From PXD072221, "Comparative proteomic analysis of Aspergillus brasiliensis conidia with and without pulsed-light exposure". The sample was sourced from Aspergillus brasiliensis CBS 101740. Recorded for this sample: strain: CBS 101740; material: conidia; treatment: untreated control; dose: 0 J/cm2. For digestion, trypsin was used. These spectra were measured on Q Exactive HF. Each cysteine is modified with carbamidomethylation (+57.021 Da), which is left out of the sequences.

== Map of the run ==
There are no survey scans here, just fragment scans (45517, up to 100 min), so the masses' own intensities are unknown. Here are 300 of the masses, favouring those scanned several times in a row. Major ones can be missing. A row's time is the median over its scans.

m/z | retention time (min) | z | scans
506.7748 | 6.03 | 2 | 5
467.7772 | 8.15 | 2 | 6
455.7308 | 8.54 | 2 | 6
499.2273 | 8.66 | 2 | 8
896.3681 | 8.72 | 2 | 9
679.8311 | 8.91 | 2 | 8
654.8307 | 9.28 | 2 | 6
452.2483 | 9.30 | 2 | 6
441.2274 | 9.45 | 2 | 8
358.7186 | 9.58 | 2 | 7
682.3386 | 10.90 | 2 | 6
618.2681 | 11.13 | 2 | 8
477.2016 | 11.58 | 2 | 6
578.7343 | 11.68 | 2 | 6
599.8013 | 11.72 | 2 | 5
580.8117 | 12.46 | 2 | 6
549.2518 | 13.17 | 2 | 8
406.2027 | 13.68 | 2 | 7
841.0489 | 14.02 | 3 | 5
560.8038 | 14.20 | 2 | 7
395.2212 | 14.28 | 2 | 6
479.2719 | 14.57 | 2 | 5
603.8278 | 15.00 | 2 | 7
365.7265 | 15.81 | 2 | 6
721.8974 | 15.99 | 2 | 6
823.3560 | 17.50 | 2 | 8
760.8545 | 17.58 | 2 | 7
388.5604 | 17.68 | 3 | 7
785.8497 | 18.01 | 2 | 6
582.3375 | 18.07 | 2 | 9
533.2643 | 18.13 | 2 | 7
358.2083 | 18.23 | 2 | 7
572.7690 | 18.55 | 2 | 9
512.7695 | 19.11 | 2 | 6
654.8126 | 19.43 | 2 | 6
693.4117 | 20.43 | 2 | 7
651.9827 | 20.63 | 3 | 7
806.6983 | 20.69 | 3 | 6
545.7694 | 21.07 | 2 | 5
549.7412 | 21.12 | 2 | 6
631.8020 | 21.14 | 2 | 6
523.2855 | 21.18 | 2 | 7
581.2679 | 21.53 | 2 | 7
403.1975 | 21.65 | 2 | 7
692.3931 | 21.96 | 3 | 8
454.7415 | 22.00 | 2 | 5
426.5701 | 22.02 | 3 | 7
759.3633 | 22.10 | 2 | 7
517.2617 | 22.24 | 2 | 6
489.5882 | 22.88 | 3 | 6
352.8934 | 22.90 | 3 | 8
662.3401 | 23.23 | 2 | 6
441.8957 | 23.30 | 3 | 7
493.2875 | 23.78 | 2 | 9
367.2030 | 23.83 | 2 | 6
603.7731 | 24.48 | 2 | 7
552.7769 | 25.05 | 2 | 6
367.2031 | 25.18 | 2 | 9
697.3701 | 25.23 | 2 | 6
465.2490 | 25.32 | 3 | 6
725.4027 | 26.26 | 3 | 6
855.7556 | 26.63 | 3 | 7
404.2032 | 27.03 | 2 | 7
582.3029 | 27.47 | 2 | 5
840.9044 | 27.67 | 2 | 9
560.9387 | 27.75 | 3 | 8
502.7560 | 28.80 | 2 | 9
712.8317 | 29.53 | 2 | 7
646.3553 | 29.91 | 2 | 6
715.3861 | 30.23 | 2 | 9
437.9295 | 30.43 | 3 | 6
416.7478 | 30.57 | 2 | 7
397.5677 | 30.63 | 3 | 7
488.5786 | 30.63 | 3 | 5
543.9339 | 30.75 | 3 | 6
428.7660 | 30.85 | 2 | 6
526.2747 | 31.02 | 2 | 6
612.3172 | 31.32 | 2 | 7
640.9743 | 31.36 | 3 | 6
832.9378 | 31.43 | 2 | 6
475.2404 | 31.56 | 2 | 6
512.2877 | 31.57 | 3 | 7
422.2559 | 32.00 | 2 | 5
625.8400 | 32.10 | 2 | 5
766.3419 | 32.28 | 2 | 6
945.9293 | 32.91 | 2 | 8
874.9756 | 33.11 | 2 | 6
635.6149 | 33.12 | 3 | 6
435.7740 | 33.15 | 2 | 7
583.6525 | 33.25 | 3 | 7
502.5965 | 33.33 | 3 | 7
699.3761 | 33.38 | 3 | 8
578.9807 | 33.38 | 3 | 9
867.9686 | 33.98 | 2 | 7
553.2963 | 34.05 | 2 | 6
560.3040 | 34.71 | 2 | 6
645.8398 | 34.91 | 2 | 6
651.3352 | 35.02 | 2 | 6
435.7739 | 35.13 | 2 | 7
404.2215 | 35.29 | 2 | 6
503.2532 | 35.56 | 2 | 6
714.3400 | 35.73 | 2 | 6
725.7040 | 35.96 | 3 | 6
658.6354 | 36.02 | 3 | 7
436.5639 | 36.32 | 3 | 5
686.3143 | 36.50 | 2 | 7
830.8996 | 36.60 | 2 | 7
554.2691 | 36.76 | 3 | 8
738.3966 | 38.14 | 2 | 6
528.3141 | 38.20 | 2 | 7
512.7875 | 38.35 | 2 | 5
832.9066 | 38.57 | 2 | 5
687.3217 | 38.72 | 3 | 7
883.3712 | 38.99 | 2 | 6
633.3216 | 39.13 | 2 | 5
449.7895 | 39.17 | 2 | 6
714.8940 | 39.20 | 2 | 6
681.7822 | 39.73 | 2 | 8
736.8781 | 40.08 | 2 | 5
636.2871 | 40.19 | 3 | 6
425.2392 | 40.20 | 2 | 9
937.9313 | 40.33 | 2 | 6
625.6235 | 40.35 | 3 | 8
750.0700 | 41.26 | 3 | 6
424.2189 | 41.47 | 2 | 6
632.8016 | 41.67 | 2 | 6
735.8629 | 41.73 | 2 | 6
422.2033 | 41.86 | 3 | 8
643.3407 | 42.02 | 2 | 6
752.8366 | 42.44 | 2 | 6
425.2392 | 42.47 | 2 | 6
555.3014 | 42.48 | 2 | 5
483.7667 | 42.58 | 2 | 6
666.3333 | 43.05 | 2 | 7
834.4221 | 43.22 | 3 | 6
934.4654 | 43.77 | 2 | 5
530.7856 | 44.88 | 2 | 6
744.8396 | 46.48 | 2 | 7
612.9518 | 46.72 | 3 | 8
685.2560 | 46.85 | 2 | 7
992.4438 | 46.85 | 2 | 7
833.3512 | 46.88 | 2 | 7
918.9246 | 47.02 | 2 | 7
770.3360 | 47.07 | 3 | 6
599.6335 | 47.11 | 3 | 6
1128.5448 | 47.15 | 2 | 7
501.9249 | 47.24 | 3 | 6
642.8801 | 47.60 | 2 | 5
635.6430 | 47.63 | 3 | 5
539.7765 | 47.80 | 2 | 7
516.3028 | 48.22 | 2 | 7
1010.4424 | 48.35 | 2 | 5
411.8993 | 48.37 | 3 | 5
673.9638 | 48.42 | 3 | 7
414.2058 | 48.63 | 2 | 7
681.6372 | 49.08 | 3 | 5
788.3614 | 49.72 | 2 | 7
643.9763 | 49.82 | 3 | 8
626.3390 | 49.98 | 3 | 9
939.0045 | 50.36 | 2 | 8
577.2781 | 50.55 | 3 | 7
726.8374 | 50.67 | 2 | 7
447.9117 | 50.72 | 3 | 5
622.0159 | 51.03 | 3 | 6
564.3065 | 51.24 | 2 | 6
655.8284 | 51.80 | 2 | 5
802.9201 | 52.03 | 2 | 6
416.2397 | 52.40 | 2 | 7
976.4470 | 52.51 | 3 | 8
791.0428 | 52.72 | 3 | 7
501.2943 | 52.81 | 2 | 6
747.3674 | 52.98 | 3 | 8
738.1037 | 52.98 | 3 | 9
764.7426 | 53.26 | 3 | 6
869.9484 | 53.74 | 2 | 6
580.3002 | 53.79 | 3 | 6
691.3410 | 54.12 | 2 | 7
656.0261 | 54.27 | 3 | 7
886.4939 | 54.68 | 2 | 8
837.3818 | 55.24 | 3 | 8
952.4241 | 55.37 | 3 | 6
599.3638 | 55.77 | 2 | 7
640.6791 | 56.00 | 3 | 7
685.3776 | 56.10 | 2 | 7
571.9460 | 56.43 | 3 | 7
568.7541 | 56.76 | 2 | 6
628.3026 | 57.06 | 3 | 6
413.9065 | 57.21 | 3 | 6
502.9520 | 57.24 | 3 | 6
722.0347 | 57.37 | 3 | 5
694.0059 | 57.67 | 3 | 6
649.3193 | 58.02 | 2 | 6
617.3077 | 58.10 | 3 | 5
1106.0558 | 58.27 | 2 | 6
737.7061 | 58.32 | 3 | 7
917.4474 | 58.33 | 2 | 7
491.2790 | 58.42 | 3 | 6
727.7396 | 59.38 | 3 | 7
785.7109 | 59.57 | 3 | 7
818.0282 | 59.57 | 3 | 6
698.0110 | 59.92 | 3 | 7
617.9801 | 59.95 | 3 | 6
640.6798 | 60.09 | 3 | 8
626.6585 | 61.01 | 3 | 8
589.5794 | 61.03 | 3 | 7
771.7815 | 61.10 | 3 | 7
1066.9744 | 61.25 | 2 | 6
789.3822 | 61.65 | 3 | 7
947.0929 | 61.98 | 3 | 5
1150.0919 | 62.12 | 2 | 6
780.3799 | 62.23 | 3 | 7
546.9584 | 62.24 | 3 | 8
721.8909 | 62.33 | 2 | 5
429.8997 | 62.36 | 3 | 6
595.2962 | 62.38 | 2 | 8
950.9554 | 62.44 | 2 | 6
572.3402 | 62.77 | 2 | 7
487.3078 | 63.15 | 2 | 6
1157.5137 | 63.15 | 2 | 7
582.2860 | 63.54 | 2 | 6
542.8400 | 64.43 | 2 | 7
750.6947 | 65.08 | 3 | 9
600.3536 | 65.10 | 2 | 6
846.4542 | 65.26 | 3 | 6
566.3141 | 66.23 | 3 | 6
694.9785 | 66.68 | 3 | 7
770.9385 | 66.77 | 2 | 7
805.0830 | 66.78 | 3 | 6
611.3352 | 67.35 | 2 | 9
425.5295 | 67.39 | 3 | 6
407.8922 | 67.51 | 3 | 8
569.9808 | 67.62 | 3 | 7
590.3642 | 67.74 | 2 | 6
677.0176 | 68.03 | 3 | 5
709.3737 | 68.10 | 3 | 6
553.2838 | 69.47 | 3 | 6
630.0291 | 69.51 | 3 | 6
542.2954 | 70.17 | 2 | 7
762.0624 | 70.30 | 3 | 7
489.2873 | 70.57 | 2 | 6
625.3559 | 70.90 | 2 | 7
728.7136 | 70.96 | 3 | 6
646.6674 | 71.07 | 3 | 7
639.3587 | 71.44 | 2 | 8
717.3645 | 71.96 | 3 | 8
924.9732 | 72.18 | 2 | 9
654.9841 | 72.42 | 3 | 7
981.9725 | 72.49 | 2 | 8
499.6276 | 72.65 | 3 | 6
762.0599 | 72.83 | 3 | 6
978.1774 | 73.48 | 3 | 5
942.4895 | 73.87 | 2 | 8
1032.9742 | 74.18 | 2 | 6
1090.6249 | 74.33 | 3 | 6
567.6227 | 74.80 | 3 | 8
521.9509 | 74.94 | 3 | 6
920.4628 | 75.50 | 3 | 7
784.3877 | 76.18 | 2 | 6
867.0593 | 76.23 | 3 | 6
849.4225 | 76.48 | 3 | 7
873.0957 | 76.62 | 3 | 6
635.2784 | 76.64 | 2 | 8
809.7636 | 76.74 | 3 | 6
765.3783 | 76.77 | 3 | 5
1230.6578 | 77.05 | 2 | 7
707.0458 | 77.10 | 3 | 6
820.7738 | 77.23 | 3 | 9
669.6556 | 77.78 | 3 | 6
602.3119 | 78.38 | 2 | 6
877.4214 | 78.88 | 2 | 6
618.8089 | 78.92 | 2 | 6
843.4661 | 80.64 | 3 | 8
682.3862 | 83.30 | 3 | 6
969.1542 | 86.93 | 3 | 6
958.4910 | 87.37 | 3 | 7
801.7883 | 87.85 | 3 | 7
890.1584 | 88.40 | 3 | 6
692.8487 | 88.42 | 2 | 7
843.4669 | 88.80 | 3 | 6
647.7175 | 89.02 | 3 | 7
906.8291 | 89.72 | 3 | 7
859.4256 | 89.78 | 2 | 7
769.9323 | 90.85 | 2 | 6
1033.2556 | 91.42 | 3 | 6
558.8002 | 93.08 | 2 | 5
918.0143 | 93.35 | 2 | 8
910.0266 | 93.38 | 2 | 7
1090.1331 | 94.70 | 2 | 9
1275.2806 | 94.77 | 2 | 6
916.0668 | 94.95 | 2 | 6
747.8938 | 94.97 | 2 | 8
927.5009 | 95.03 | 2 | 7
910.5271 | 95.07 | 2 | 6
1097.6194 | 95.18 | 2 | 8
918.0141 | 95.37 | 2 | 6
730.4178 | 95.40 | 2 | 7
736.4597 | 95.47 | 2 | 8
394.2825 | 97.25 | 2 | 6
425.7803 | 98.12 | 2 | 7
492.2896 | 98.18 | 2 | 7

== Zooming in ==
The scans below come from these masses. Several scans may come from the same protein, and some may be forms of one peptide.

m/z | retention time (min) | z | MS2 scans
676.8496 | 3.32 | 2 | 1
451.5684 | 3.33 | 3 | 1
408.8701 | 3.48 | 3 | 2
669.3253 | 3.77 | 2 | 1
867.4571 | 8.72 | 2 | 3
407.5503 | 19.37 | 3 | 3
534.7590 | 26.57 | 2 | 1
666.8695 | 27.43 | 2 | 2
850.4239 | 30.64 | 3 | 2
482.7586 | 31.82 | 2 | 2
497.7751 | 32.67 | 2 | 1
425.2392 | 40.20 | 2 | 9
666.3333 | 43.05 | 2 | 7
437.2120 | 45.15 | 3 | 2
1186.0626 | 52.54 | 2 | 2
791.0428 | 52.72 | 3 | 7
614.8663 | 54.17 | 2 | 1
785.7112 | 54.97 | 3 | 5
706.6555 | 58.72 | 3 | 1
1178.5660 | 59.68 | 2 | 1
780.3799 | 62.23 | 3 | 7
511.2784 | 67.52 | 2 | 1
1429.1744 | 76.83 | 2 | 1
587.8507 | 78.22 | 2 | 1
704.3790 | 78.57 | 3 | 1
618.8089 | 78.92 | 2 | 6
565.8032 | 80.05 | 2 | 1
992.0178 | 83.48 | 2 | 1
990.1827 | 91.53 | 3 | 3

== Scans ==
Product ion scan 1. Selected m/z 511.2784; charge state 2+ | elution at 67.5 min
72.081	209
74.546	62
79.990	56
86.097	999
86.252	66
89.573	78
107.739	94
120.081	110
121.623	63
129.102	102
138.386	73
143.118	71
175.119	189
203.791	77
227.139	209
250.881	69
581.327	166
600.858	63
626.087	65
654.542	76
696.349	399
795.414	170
Assignments: 175.119 y(1)+, 581.327 y(4)+, 696.349 y(5)+, 795.414 y(6)+, 227.139 b(2)+, 72.081 imm(V), 86.097 imm(L/I), 120.081 imm(F)
Peptide: (+42.01)-ALVDFMKR [high]
Source protein: D-xylose 1-dehydrogenase (NADP(+), D-xylono-1,5-lactone-forming) (ASPBRDRAFT_31884, A0A1L9UEB3)

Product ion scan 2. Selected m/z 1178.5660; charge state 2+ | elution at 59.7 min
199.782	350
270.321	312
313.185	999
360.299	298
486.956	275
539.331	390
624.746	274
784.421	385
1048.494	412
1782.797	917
Assignments: 539.331 y(5)+, 1782.797 y(15)+, 313.185 internal-PSK
Peptide: M(+15.99)IPSKPMCVESFTEYPPLGR picked at isotope +1 [low]
Source protein: Elongation factor 1-alpha (ASPBRDRAFT_180763, A0A1L9UG37), if the peptide is right

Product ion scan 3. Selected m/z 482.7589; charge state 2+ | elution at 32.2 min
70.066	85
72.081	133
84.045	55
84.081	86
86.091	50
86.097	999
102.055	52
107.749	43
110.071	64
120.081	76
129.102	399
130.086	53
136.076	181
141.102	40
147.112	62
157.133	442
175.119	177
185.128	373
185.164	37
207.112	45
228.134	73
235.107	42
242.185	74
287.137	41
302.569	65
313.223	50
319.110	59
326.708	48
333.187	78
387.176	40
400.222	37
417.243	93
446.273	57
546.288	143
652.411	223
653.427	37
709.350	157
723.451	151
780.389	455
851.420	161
Assignments: 175.119 y(1)+, 417.243 y(3)+, 546.288 y(4)+, 709.350 y(5)+, 780.389 y(6)+, 851.420 y(7)+, 185.128 b(2)+, 287.137 y(2)-NH3+, 400.222 y(3)-NH3+, 157.133 a(2)+, 207.112 internal-AY-CO, 235.107 internal-AY, 84.045 imm(E-H2O), 86.097 imm(L/I), 102.055 imm(E), 136.076 imm(Y)
Peptide: LAAYELER [high]
Source protein: J domain-containing protein (ASPBRDRAFT_78409, A0A1L9U7T2)

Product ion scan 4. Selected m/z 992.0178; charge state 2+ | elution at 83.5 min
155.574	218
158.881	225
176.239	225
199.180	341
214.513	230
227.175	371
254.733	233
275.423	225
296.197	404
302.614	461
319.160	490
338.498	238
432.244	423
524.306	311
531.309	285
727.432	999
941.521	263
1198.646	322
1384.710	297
Assignments: 319.160 y(3)+, 432.244 y(4)+, 531.309 y(5)+, 727.432 y(7)+, 941.521 y(9)+, 1198.646 y(11)+, 1384.710 y(12)+, 227.175 b(2)+, 199.180 a(2)+, 296.197 internal-VPV, 524.306 internal-PVVID
Peptide: LIEDQWAWDVPVVIDGK [high]
Source protein: Elongation factor 1-gamma (ASPBRDRAFT_132450, A0A1L9UBW1)

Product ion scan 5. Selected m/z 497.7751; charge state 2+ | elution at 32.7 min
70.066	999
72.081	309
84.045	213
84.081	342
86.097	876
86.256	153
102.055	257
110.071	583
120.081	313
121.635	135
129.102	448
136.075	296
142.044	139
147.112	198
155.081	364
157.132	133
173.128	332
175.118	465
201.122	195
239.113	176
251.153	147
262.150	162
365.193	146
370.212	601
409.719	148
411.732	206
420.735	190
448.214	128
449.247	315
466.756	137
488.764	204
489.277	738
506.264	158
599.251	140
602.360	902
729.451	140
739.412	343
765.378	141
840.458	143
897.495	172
Assignments: 175.118 y(1)+, 489.277 y(4)+, 602.360 y(5)+, 739.412 y(6)+, 370.212 y(6)++, 506.264 b(5)+, 488.764 prec-H2O++, 155.081 internal-GP, 70.066 imm(P), 84.081 imm(K-NH3), 86.097 imm(L/I), 110.071 imm(H)
Peptide: TGPHLDKAR [low]; else TGHPLDKAR [very low]

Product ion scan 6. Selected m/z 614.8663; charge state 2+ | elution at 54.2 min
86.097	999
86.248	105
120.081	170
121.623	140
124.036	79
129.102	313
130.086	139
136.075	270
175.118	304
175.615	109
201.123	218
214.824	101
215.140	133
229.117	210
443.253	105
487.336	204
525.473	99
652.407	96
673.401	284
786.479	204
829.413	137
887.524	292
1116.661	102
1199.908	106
Assignments: 175.118 y(1)+, 487.336 y(4)+, 673.401 y(6)+, 786.479 y(7)+, 887.524 y(8)+, 229.117 b(2)+, 443.253 b(4)+, 201.123 a(2)+, 215.140 internal-IT, 86.097 imm(L/I)
Peptide: IDITIADALKR [high]
Source protein: Probable threonine--tRNA ligase, cytoplasmic (ASPBRDRAFT_171794, A0A1L9USN9)

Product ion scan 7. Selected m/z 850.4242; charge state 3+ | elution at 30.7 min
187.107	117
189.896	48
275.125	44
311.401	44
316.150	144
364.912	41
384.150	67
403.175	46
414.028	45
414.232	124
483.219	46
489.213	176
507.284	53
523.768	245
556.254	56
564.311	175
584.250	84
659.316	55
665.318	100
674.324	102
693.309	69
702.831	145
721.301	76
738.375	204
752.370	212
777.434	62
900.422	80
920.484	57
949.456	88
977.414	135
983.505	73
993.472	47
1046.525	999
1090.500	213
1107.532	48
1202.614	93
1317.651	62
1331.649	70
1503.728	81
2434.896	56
Assignments: 507.284 y(4)+, 564.311 y(5)+, 777.434 y(7)+, 949.456 y(9)+, 1046.525 y(10)+, 523.768 y(10)++, 1202.614 y(12)+, 1331.649 y(13)+, 983.505 y(18)++, 187.107 b(2)+, 316.150 b(3)+, 584.250 b(5)+, 721.301 b(6)+, 977.414 b(8)+, 489.213 b(8)++, 1090.500 b(9)+, 674.324 b(11)++, 702.831 b(12)++, 1503.728 b(13)+, 752.370 b(13)++, 993.472 b(18)++, 665.318 b(11)-H2O++, 556.254 a(5)+, 693.309 a(6)+, 275.125 internal-HH, 384.150 internal-PGDN, 414.232 internal-KEGV, 483.219 internal-PGDNV
Peptide: SVEMHHQQLKEGVPGDNVGFNVK [high]
Source protein: Elongation factor 1-alpha (ASPBRDRAFT_180763, A0A1L9UG37)

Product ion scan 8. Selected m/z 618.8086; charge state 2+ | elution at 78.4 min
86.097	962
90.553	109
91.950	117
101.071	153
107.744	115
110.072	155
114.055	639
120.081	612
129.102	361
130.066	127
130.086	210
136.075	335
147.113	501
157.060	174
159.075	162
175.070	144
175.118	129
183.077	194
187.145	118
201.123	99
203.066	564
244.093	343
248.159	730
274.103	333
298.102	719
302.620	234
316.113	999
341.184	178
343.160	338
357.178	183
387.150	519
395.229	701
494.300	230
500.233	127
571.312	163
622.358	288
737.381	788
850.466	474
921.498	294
Assignments: none made
Peptide: no peptide assigned

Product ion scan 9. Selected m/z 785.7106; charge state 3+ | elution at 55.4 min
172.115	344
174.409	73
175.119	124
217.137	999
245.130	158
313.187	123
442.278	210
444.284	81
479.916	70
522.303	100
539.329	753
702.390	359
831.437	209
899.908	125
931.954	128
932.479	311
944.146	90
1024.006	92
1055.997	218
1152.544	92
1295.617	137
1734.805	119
Assignments: 175.119 y(1)+, 442.278 y(4)+, 539.329 y(5)+, 702.390 y(6)+, 831.437 y(7)+, 932.479 y(8)+, 1295.617 y(11)+, 899.908 y(15)++, 1055.997 y(18)++, 245.130 b(2)+, 522.303 y(5)-NH3+, 1734.805 y(15)-CH4SO+, 217.137 a(2)+, 313.187 internal-PSK
Peptide: MIPSKPM(+15.99)CVESFTEYPPLGR [fairly high]
Source protein: Elongation factor 1-alpha (ASPBRDRAFT_180763, A0A1L9UG37)

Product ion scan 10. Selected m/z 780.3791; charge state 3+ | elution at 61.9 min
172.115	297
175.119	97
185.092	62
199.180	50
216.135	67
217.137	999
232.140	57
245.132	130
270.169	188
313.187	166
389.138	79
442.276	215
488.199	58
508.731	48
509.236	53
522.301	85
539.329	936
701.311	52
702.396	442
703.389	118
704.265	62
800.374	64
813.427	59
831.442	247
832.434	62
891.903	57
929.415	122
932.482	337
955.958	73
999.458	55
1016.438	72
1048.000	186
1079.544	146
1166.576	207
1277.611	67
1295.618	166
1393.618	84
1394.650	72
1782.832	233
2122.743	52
Relative to scan 9, this peptide measures about 15.99 Da lighter. The peaks in common include that scan's b(2)+, y(1)+, y(4)+, y(5)+, y(6)+, y(7)+, y(8)+ and y(11)+. Moved by the same mass, divided by the ion's charge: that scan's y(15)++ to 891.903, y(18)++ to 1048.000.
Assignments: 175.119 y(1)+, 232.140 y(2)+, 442.276 y(4)+, 539.329 y(5)+, 270.169 y(5)++, 702.396 y(6)+, 831.442 y(7)+, 932.482 y(8)+, 1079.544 y(9)+, 1166.576 y(10)+, 1295.618 y(11)+, 1782.832 y(15)+, 891.903 y(15)++, 955.958 y(16)++, 1048.000 y(18)++, 245.132 b(2)+, 522.301 y(5)-NH3+, 813.427 y(7)-H2O+, 1277.611 y(11)-H2O+, 217.137 a(2)+, 185.092 internal-PS, 216.135 internal-SK, 313.187 internal-PSK, 488.199 internal-PMCV, 701.311 internal-PSKPMC
Peptide: MIPSKPMCVESFTEYPPLGR [high]
Source protein: Elongation factor 1-alpha (ASPBRDRAFT_180763, A0A1L9UG37)

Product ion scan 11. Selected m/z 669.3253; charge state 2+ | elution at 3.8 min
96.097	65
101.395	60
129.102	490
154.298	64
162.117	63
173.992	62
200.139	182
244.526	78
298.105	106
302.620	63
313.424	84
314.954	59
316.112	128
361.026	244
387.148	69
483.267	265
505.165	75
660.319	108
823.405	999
Assignments: 483.267 y(5)+, 823.405 y(8)+, 316.112 b(3)+, 387.148 b(4)+, 298.105 b(3)-H2O+, 660.319 prec-H2O++, 200.139 internal-AK
Peptide: EGEAKPNEPGPGR [fairly high]
Source protein: Probable threonine--tRNA ligase, cytoplasmic (ASPBRDRAFT_171794, A0A1L9USN9)

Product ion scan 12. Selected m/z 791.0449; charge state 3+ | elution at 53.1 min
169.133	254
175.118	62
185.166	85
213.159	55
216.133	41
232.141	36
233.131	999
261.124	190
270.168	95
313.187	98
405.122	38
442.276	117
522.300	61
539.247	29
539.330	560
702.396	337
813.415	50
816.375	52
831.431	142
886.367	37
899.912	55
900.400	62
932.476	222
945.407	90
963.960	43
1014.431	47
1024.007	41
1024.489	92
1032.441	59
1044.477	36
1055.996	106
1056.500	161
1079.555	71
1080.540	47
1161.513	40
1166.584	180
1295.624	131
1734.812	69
Against scan 9, this peptide measures about 16.00 Da heavier. Recurring here: that scan's y(4)+, y(5)+, y(6)+, y(7)+, y(8)+, y(11)+, y(15)++ and y(18)++.
Assignments: 175.118 y(1)+, 232.141 y(2)+, 442.276 y(4)+, 539.330 y(5)+, 270.168 y(5)++, 702.396 y(6)+, 831.431 y(7)+, 932.476 y(8)+, 1079.555 y(9)+, 1166.584 y(10)+, 1295.624 y(11)+, 899.912 y(15)++, 963.960 y(16)++, 1055.996 y(18)++, 261.124 b(2)+, 522.300 y(5)-NH3+, 813.415 y(7)-H2O+, 1734.812 y(15)-CH4SO+, 1024.007 y(18)-CH4SO++, 233.131 a(2)+, 216.133 internal-SK, 313.187 internal-PSK, 1056.500 y(18)++ iso1
Peptide: M(+15.99)IPSKPM(+15.99)CVESFTEYPPLGR [high]
Source protein: Elongation factor 1-alpha (ASPBRDRAFT_180763, A0A1L9UG37)

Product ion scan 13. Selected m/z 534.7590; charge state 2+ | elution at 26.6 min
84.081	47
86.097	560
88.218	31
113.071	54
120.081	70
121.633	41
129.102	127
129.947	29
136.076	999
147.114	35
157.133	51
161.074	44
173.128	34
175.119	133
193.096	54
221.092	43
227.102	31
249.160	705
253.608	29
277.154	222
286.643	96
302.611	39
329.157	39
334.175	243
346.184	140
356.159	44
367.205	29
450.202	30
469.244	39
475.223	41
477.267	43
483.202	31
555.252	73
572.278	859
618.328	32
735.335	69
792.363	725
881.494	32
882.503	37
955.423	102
Assignments: 175.119 y(1)+, 346.184 y(3)+, 475.223 y(4)+, 572.278 y(5)+, 286.643 y(5)++, 735.335 y(6)+, 792.363 y(7)+, 955.423 y(8)+, 277.154 b(2)+, 334.175 b(3)+, 329.157 y(3)-NH3+, 555.252 y(5)-NH3+, 249.160 a(2)+, 193.096 internal-YG-CO, 221.092 internal-YG, 227.102 internal-PE, 86.097 imm(L/I), 136.076 imm(Y)
Peptide: LYGYPENGR [high]
Source protein: Elongation factor 1-gamma (ASPBRDRAFT_132450, A0A1L9UBW1)

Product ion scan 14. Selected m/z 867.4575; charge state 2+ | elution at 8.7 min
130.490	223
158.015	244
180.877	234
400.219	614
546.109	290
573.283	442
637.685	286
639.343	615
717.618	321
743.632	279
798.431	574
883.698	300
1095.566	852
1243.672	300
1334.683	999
Assignments: 573.283 y(5)+, 798.431 y(7)+, 1095.566 y(10)+, 1334.683 y(13)+, 400.219 b(4)+, 639.343 b(7)+
Peptide: KEAAPAAPAEPKPAEEK [fairly high]
Source protein: Elongation factor 1-gamma (ASPBRDRAFT_132450, A0A1L9UBW1)

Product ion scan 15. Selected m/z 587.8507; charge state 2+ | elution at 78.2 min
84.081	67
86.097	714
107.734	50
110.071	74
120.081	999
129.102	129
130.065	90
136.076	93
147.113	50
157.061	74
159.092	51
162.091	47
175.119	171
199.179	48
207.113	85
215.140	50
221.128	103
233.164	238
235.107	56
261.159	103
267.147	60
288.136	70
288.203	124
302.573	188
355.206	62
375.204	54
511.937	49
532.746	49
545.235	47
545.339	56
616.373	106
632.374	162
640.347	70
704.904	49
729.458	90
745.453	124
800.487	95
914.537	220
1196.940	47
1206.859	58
Assignments: 175.119 y(1)+, 288.203 y(2)+, 616.373 y(5)+, 729.458 y(6)+, 800.487 y(7)+, 914.537 y(8)+, 261.159 b(2)+, 375.204 b(3)+, 233.164 a(2)+, 86.097 imm(L/I), 120.081 imm(F)
Peptide: IFNALQSLLR [high]
Source protein: Probable threonine--tRNA ligase, cytoplasmic (ASPBRDRAFT_171794, A0A1L9USN9)

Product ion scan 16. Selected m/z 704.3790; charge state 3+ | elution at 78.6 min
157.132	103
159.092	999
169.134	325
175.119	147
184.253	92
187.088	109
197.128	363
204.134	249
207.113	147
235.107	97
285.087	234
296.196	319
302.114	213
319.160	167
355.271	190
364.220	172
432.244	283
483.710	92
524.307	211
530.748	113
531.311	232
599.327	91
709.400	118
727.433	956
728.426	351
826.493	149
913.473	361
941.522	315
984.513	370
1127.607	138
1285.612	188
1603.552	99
Against scan 4, this peptide measures about 128.09 Da heavier. Shared peaks include scan 4's y(3)+, y(4)+, y(5)+, y(7)+ and y(9)+. Moved by the same mass: that scan's b(2)+ to 355.271 (b(3)+ here).
Assignments: 204.134 y(2)+, 319.160 y(3)+, 432.244 y(4)+, 531.311 y(5)+, 727.433 y(7)+, 364.220 y(7)++, 826.493 y(8)+, 941.522 y(9)+, 1127.607 y(10)+, 355.271 b(3)+, 913.473 b(7)+, 984.513 b(8)+, 1285.612 b(10)+, 169.134 b(3)-H2O++, 197.128 internal-VP, 296.196 internal-VPV, 302.114 internal-WD, 524.307 internal-PVVID, 159.092 imm(W)
Peptide: KLIEDQWAWDVPVVIDGK [high]
Source protein: Elongation factor 1-gamma (ASPBRDRAFT_132450, A0A1L9UBW1)

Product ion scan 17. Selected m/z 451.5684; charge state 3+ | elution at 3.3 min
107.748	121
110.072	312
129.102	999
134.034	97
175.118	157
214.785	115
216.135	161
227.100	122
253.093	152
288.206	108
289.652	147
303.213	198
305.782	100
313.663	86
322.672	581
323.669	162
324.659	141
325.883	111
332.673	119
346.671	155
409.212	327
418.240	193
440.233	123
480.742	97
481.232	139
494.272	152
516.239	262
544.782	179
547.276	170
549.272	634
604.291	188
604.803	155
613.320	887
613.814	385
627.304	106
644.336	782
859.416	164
Assignments: 303.213 y(2)+, 418.240 y(3)+, 547.276 y(4)+, 644.336 y(5)+, 322.672 y(5)++, 859.416 y(7)+, 494.272 b(4)+, 129.102 y(1)-H2O+, 627.304 y(5)-NH3+, 313.663 y(5)-H2O++, 604.291 y(10)-NH3++, 289.652 b(5)-NH3++, 346.671 b(6)-NH3++, 110.072 imm(H)
Peptide: KLDHTNPEDRK [high]
Source protein: Elongation factor 1-gamma (ASPBRDRAFT_132450, A0A1L9UBW1)

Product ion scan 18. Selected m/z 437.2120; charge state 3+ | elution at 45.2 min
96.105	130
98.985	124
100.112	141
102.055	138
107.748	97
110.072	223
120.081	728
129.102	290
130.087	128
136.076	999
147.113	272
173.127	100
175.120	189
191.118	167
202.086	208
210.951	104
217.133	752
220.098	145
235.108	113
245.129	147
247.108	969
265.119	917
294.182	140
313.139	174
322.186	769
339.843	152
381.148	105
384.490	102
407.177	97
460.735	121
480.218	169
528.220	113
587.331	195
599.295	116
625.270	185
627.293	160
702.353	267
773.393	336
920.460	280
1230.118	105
Assignments: 147.113 y(1)+, 294.182 y(2)+, 587.331 y(5)+, 702.353 y(6)+, 773.393 y(7)+, 920.460 y(8)+, 460.735 y(8)++, 339.843 y(9)+++, 129.102 y(1)-H2O+, 130.087 y(1)-NH3+, 102.055 a(1)+, 265.119 a(2)+, 217.133 internal-PF-CO, 245.129 internal-PF, 625.270 internal-PFADGH, 110.072 imm(H), 120.081 imm(F), 136.076 imm(Y)
Peptide: EYPFADGHVFK [high]
Source protein: Elongation factor 1-gamma (ASPBRDRAFT_132450, A0A1L9UBW1)

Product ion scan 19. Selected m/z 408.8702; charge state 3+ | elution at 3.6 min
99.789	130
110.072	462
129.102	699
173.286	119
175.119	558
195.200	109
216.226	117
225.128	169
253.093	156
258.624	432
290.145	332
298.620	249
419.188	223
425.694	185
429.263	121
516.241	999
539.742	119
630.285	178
Relative to scan 17, the neutral mass is about 128.09 Da lighter. Moved by the same mass, divided by the ion's charge: scan 17's y(2)+ to 175.119 (y(1)+ here), y(3)+ to 290.145 (y(2)+ here), y(4)+ to 419.188 (y(3)+ here), y(5)+ to 516.241 (y(4)+ here), y(5)++ to 258.624 (y(4)++ here).
Assignments: 175.119 y(1)+, 290.145 y(2)+, 419.188 y(3)+, 516.241 y(4)+, 258.624 y(4)++, 630.285 y(5)+, 425.694 y(7)-H2O++, 253.093 internal-DH, 110.072 imm(H)
Peptide: KLDHTNPEDR [high]
Source protein: Elongation factor 1-gamma (ASPBRDRAFT_132450, A0A1L9UBW1)

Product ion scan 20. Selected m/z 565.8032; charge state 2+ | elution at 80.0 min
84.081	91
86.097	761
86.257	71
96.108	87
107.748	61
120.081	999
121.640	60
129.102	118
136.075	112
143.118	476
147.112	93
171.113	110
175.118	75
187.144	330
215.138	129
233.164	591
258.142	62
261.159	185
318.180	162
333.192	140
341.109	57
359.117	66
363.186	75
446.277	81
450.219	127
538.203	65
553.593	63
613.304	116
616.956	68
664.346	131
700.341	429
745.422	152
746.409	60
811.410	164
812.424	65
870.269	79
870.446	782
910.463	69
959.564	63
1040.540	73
Assignments: 175.118 y(1)+, 613.304 y(5)+, 700.341 y(6)+, 870.446 y(8)+, 261.159 b(2)+, 318.180 b(3)+, 233.164 a(2)+, 143.118 internal-LG-CO, 171.113 internal-LG, 258.142 internal-GIS, 86.097 imm(L/I), 120.081 imm(F)
Peptide: FLGISGFFSR [high]
Source protein: J domain-containing protein (ASPBRDRAFT_78409, A0A1L9U7T2)

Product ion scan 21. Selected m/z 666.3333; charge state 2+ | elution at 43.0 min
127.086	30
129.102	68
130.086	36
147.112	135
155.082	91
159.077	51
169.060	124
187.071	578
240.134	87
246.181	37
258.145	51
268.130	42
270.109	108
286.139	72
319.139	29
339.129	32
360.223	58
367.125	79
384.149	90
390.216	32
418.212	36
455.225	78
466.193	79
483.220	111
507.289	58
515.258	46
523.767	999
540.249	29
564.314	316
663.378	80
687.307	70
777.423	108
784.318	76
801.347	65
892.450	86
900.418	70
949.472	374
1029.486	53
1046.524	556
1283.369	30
Against scan 7, this peptide measures about 1217.60 Da lighter. Recurring here: that scan's y(4)+, y(5)+, y(7)+, y(9)+, y(10)+ and y(10)++.
Assignments: 147.112 y(1)+, 246.181 y(2)+, 360.223 y(3)+, 507.289 y(4)+, 564.314 y(5)+, 663.378 y(6)+, 777.423 y(7)+, 892.450 y(8)+, 949.472 y(9)+, 1046.524 y(10)+, 523.767 y(10)++, 187.071 b(2)+, 286.139 b(3)+, 129.102 y(1)-H2O+, 130.086 y(1)-NH3+, 169.060 b(2)-H2O+, 268.130 b(3)-H2O+, 159.077 a(2)+, 258.145 a(3)+, 127.086 internal-PG-CO, 155.082 internal-PG, 270.109 internal-PGD, 319.139 internal-GFN, 384.149 internal-PGDN, 483.220 internal-PGDNV
Peptide: EGVPGDNVGFNVK [high]
Source protein: Elongation factor 1-alpha (ASPBRDRAFT_180763, A0A1L9UG37)

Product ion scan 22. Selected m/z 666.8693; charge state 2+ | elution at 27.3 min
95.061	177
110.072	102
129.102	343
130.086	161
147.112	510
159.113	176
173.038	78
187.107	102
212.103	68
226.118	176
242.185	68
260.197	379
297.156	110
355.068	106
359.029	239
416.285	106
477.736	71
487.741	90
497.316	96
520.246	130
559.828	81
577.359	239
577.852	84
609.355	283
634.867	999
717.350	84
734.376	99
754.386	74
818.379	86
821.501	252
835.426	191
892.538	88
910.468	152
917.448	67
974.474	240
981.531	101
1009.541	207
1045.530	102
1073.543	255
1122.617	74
Assignments: 147.112 y(1)+, 260.197 y(2)+, 416.285 y(4)+, 609.355 y(11)++, 818.379 b(7)+, 917.448 b(8)+, 974.474 b(9)+, 487.741 b(9)++, 1073.543 b(10)+, 129.102 y(1)-H2O+, 130.086 y(1)-NH3+, 242.185 y(2)-H2O+, 577.359 y(11)-CH4SO++, 754.386 b(7)-CH4SO+, 910.468 b(9)-CH4SO+, 1009.541 b(10)-CH4SO+, 634.867 prec-CH4SO++
Peptide: DM(+15.99)RQTVAVGVIK [high]
Source protein: Elongation factor 1-alpha (ASPBRDRAFT_180763, A0A1L9UG37)

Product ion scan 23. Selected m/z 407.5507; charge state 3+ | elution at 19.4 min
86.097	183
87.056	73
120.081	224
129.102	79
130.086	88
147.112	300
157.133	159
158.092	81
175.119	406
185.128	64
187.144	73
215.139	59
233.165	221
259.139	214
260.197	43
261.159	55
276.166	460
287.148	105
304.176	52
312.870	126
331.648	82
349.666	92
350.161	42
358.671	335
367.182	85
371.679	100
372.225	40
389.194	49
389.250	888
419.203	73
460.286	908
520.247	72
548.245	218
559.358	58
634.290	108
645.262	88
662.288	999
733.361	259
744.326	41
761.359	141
Assignments: 175.119 y(1)+, 276.166 y(2)+, 389.250 y(3)+, 460.286 y(4)+, 559.358 y(5)+, 304.176 b(2)+, 419.203 b(3)+, 548.245 b(4)+, 662.288 b(5)+, 331.648 b(5)++, 761.359 b(6)+, 158.092 y(1)-NH3+, 259.139 y(2)-NH3+, 372.225 y(3)-NH3+, 287.148 b(2)-NH3+, 645.262 b(5)-NH3+, 744.326 b(6)-NH3+, 520.247 a(4)+, 634.290 a(5)+, 733.361 a(6)+, 157.133 internal-AI-CO, 185.128 internal-AI, 187.144 internal-IT-CO, 215.139 internal-IT, 86.097 imm(L/I), 87.056 imm(N), 120.081 imm(F)
Peptide: FRDENVAITR [high]
Source protein: Elongation factor 1-gamma (ASPBRDRAFT_132450, A0A1L9UBW1)

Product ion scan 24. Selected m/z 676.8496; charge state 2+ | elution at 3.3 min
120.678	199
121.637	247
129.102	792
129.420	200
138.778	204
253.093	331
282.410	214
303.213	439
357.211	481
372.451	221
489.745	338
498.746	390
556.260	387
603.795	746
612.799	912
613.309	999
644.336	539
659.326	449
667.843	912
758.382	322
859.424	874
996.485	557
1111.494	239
The same neutral mass as scan 17, in a different charge state and at about the same time. Recurring here: scan 17's y(2)+, y(5)+ and y(7)+.
Assignments: 303.213 y(2)+, 644.336 y(5)+, 758.382 y(6)+, 859.424 y(7)+, 996.485 y(8)+, 498.746 y(8)++, 556.260 y(9)++, 612.799 y(10)++, 357.211 b(3)+, 603.795 b(10)++, 129.102 y(1)-H2O+, 489.745 y(8)-H2O++, 667.843 prec-H2O++, 253.093 internal-DH
Peptide: KLDHTNPEDRK [high]
Source protein: Elongation factor 1-gamma (ASPBRDRAFT_132450, A0A1L9UBW1)

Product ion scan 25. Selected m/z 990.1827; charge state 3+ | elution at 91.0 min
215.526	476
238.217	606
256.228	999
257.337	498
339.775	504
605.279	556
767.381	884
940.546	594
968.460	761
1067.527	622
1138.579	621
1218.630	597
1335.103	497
Assignments: 605.279 y(5)+, 968.460 y(8)+, 1067.527 y(9)+, 1138.579 y(10)+, 1218.630 b(12)+
Peptide: IPAFEGANGFTLSEVIAIAVYVTSQNEK [low]
Source protein: Elongation factor 1-gamma (ASPBRDRAFT_132450, A0A1L9UBW1), if the peptide is right

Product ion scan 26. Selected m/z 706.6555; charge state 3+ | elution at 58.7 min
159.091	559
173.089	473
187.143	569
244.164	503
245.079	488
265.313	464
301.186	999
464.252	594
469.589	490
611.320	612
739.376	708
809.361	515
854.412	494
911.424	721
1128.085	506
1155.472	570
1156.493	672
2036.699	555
Assignments: 244.164 y(2)+, 301.186 y(3)+, 464.252 y(4)+, 611.320 y(5)+, 739.376 y(7)+, 854.412 y(8)+, 911.424 y(9)+, 159.091 imm(W)
Peptide: FKGDDWTIDEGDGAFYGPK [fairly high]
Source protein: Probable threonine--tRNA ligase, cytoplasmic (ASPBRDRAFT_171794, A0A1L9USN9)

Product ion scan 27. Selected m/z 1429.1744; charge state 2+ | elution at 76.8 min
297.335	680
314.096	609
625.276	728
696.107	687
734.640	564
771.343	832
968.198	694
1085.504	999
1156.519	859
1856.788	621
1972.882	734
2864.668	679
Assignments: 1085.504 y(9)+, 1156.519 y(10)+, 1972.882 y(18)+, 771.343 b(7)+, 1856.788 y(17)-NH3+, 625.276 b(6)-NH3+
Peptide: ANDVELELVQTESNSAAAFNQSAEYR picked at isotope +1 [low]
Source protein: Elongation factor 1-gamma (ASPBRDRAFT_132450, A0A1L9UBW1), if the peptide is right

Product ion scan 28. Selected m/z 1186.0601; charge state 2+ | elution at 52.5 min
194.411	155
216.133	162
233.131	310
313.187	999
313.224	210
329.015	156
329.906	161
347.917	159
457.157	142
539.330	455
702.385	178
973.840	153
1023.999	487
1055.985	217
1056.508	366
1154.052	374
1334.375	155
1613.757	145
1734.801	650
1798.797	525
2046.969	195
The same neutral mass as scan 12, in a different charge state. The peaks in common include scan 12's y(5)+, y(6)+ and y(18)++.
Assignments: 539.330 y(5)+, 702.385 y(6)+, 1798.797 y(15)+, 1055.985 y(18)++, 1023.999 y(18)-CH4SO++, 233.131 a(2)+, 313.187 internal-PSK
Peptide: M(+15.99)IPSKPM(+15.99)CVESFTEYPPLGR [low]
Source protein: Elongation factor 1-alpha (ASPBRDRAFT_180763, A0A1L9UG37), if the peptide is right

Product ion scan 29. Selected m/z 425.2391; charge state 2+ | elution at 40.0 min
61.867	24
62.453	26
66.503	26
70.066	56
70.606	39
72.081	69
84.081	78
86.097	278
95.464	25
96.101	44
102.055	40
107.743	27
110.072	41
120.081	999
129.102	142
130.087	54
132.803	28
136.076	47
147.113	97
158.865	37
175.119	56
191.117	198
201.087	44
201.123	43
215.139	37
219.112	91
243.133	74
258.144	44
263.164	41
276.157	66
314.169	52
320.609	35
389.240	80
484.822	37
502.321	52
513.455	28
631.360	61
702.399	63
Assignments: 147.113 y(1)+, 276.157 y(2)+, 389.240 y(3)+, 502.321 y(4)+, 631.360 y(5)+, 702.399 y(6)+, 219.112 b(2)+, 129.102 y(1)-H2O+, 130.087 y(1)-NH3+, 258.144 y(2)-H2O+, 191.117 a(2)+, 201.087 internal-AE, 215.139 internal-EL-CO, 243.133 internal-EL, 314.169 internal-AEL, 84.081 imm(K-NH3), 86.097 imm(L/I), 102.055 imm(E), 120.081 imm(F)
Peptide: FAELLEK [high]
Source protein: Elongation factor 1-alpha (ASPBRDRAFT_180763, A0A1L9UG37)

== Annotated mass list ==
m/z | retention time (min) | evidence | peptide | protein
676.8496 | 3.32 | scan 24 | KLDHTNPEDRK | Elongation factor 1-gamma (A0A1L9UBW1)
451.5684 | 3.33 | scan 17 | KLDHTNPEDRK | Elongation factor 1-gamma (A0A1L9UBW1)
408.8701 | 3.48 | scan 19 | KLDHTNPEDR | Elongation factor 1-gamma (A0A1L9UBW1)
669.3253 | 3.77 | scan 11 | EGEAKPNEPGPGR | Probable threonine--tRNA ligase, cytoplasmic (A0A1L9USN9)
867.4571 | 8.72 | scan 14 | KEAAPAAPAEPKPAEEK | Elongation factor 1-gamma (A0A1L9UBW1)
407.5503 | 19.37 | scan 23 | FRDENVAITR | Elongation factor 1-gamma (A0A1L9UBW1)
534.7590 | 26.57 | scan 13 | LYGYPENGR | Elongation factor 1-gamma (A0A1L9UBW1)
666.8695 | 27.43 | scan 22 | DM(+15.99)RQTVAVGVIK | Elongation factor 1-alpha (A0A1L9UG37)
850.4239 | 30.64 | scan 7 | SVEMHHQQLKEGVPGDNVGFNVK | Elongation factor 1-alpha (A0A1L9UG37)
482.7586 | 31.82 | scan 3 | LAAYELER | J domain-containing protein (A0A1L9U7T2)
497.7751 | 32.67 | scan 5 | TGPHLDKAR (only a guess) | -
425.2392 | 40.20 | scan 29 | FAELLEK | Elongation factor 1-alpha (A0A1L9UG37)
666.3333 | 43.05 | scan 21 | EGVPGDNVGFNVK | Elongation factor 1-alpha (A0A1L9UG37)
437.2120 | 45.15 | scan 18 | EYPFADGHVFK | Elongation factor 1-gamma (A0A1L9UBW1)
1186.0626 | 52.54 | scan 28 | M(+15.99)IPSKPM(+15.99)CVESFTEYPPLGR (uncertain) | Elongation factor 1-alpha (A0A1L9UG37), if the peptide is right
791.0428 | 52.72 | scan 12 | M(+15.99)IPSKPM(+15.99)CVESFTEYPPLGR | Elongation factor 1-alpha (A0A1L9UG37)
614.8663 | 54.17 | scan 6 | IDITIADALKR | Probable threonine--tRNA ligase, cytoplasmic (A0A1L9USN9)
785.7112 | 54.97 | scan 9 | MIPSKPM(+15.99)CVESFTEYPPLGR | Elongation factor 1-alpha (A0A1L9UG37)
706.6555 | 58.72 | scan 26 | FKGDDWTIDEGDGAFYGPK | Probable threonine--tRNA ligase, cytoplasmic (A0A1L9USN9)
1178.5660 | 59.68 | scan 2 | M(+15.99)IPSKPMCVESFTEYPPLGR picked at isotope +1 (uncertain) | Elongation factor 1-alpha (A0A1L9UG37), if the peptide is right
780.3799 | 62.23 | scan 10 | MIPSKPMCVESFTEYPPLGR | Elongation factor 1-alpha (A0A1L9UG37)
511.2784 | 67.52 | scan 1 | (+42.01)-ALVDFMKR | D-xylose 1-dehydrogenase (NADP(+), D-xylono-1,5-lactone-forming) (A0A1L9UEB3)
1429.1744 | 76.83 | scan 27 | ANDVELELVQTESNSAAAFNQSAEYR picked at isotope +1 (uncertain) | Elongation factor 1-gamma (A0A1L9UBW1), if the peptide is right
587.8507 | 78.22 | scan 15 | IFNALQSLLR | Probable threonine--tRNA ligase, cytoplasmic (A0A1L9USN9)
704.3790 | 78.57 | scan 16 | KLIEDQWAWDVPVVIDGK | Elongation factor 1-gamma (A0A1L9UBW1)
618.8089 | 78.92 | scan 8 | unassigned | -
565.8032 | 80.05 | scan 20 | FLGISGFFSR | J domain-containing protein (A0A1L9U7T2)
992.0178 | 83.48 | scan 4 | LIEDQWAWDVPVVIDGK | Elongation factor 1-gamma (A0A1L9UBW1)
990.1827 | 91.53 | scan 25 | IPAFEGANGFTLSEVIAIAVYVTSQNEK (uncertain) | Elongation factor 1-gamma (A0A1L9UBW1), if the peptide is right

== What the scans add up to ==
- Scans 3 and 20: 2 peptides of J domain-containing protein (ASPBRDRAFT_78409, A0A1L9U7T2). These scans cover residues 231-238 and 314-323 of its 475 residues.
- Scans 4, 13, 14, 16, 17, 18, 19, 23 and 24: 8 peptides of Elongation factor 1-gamma (ASPBRDRAFT_132450, A0A1L9UBW1). These scans cover residues 6-14, 183-192, 230-246 and 371-409 of its 409 residues. Scans 25 and 27 may belong here too.
- Scans 6, 11, 15 and 26: 4 peptides of Probable threonine--tRNA ligase, cytoplasmic (ASPBRDRAFT_171794, A0A1L9USN9). These scans cover residues 329-338, 503-532 and 566-578 of its 719 residues.
- Scans 7, 9, 10, 12, 21, 22 and 29: 5 peptides of Elongation factor 1-alpha (ASPBRDRAFT_180763, A0A1L9UG37). These scans cover residues 290-312, 371-377, 403-422 and 427-438 of its 460 residues. Scans 2 and 28 may belong here too.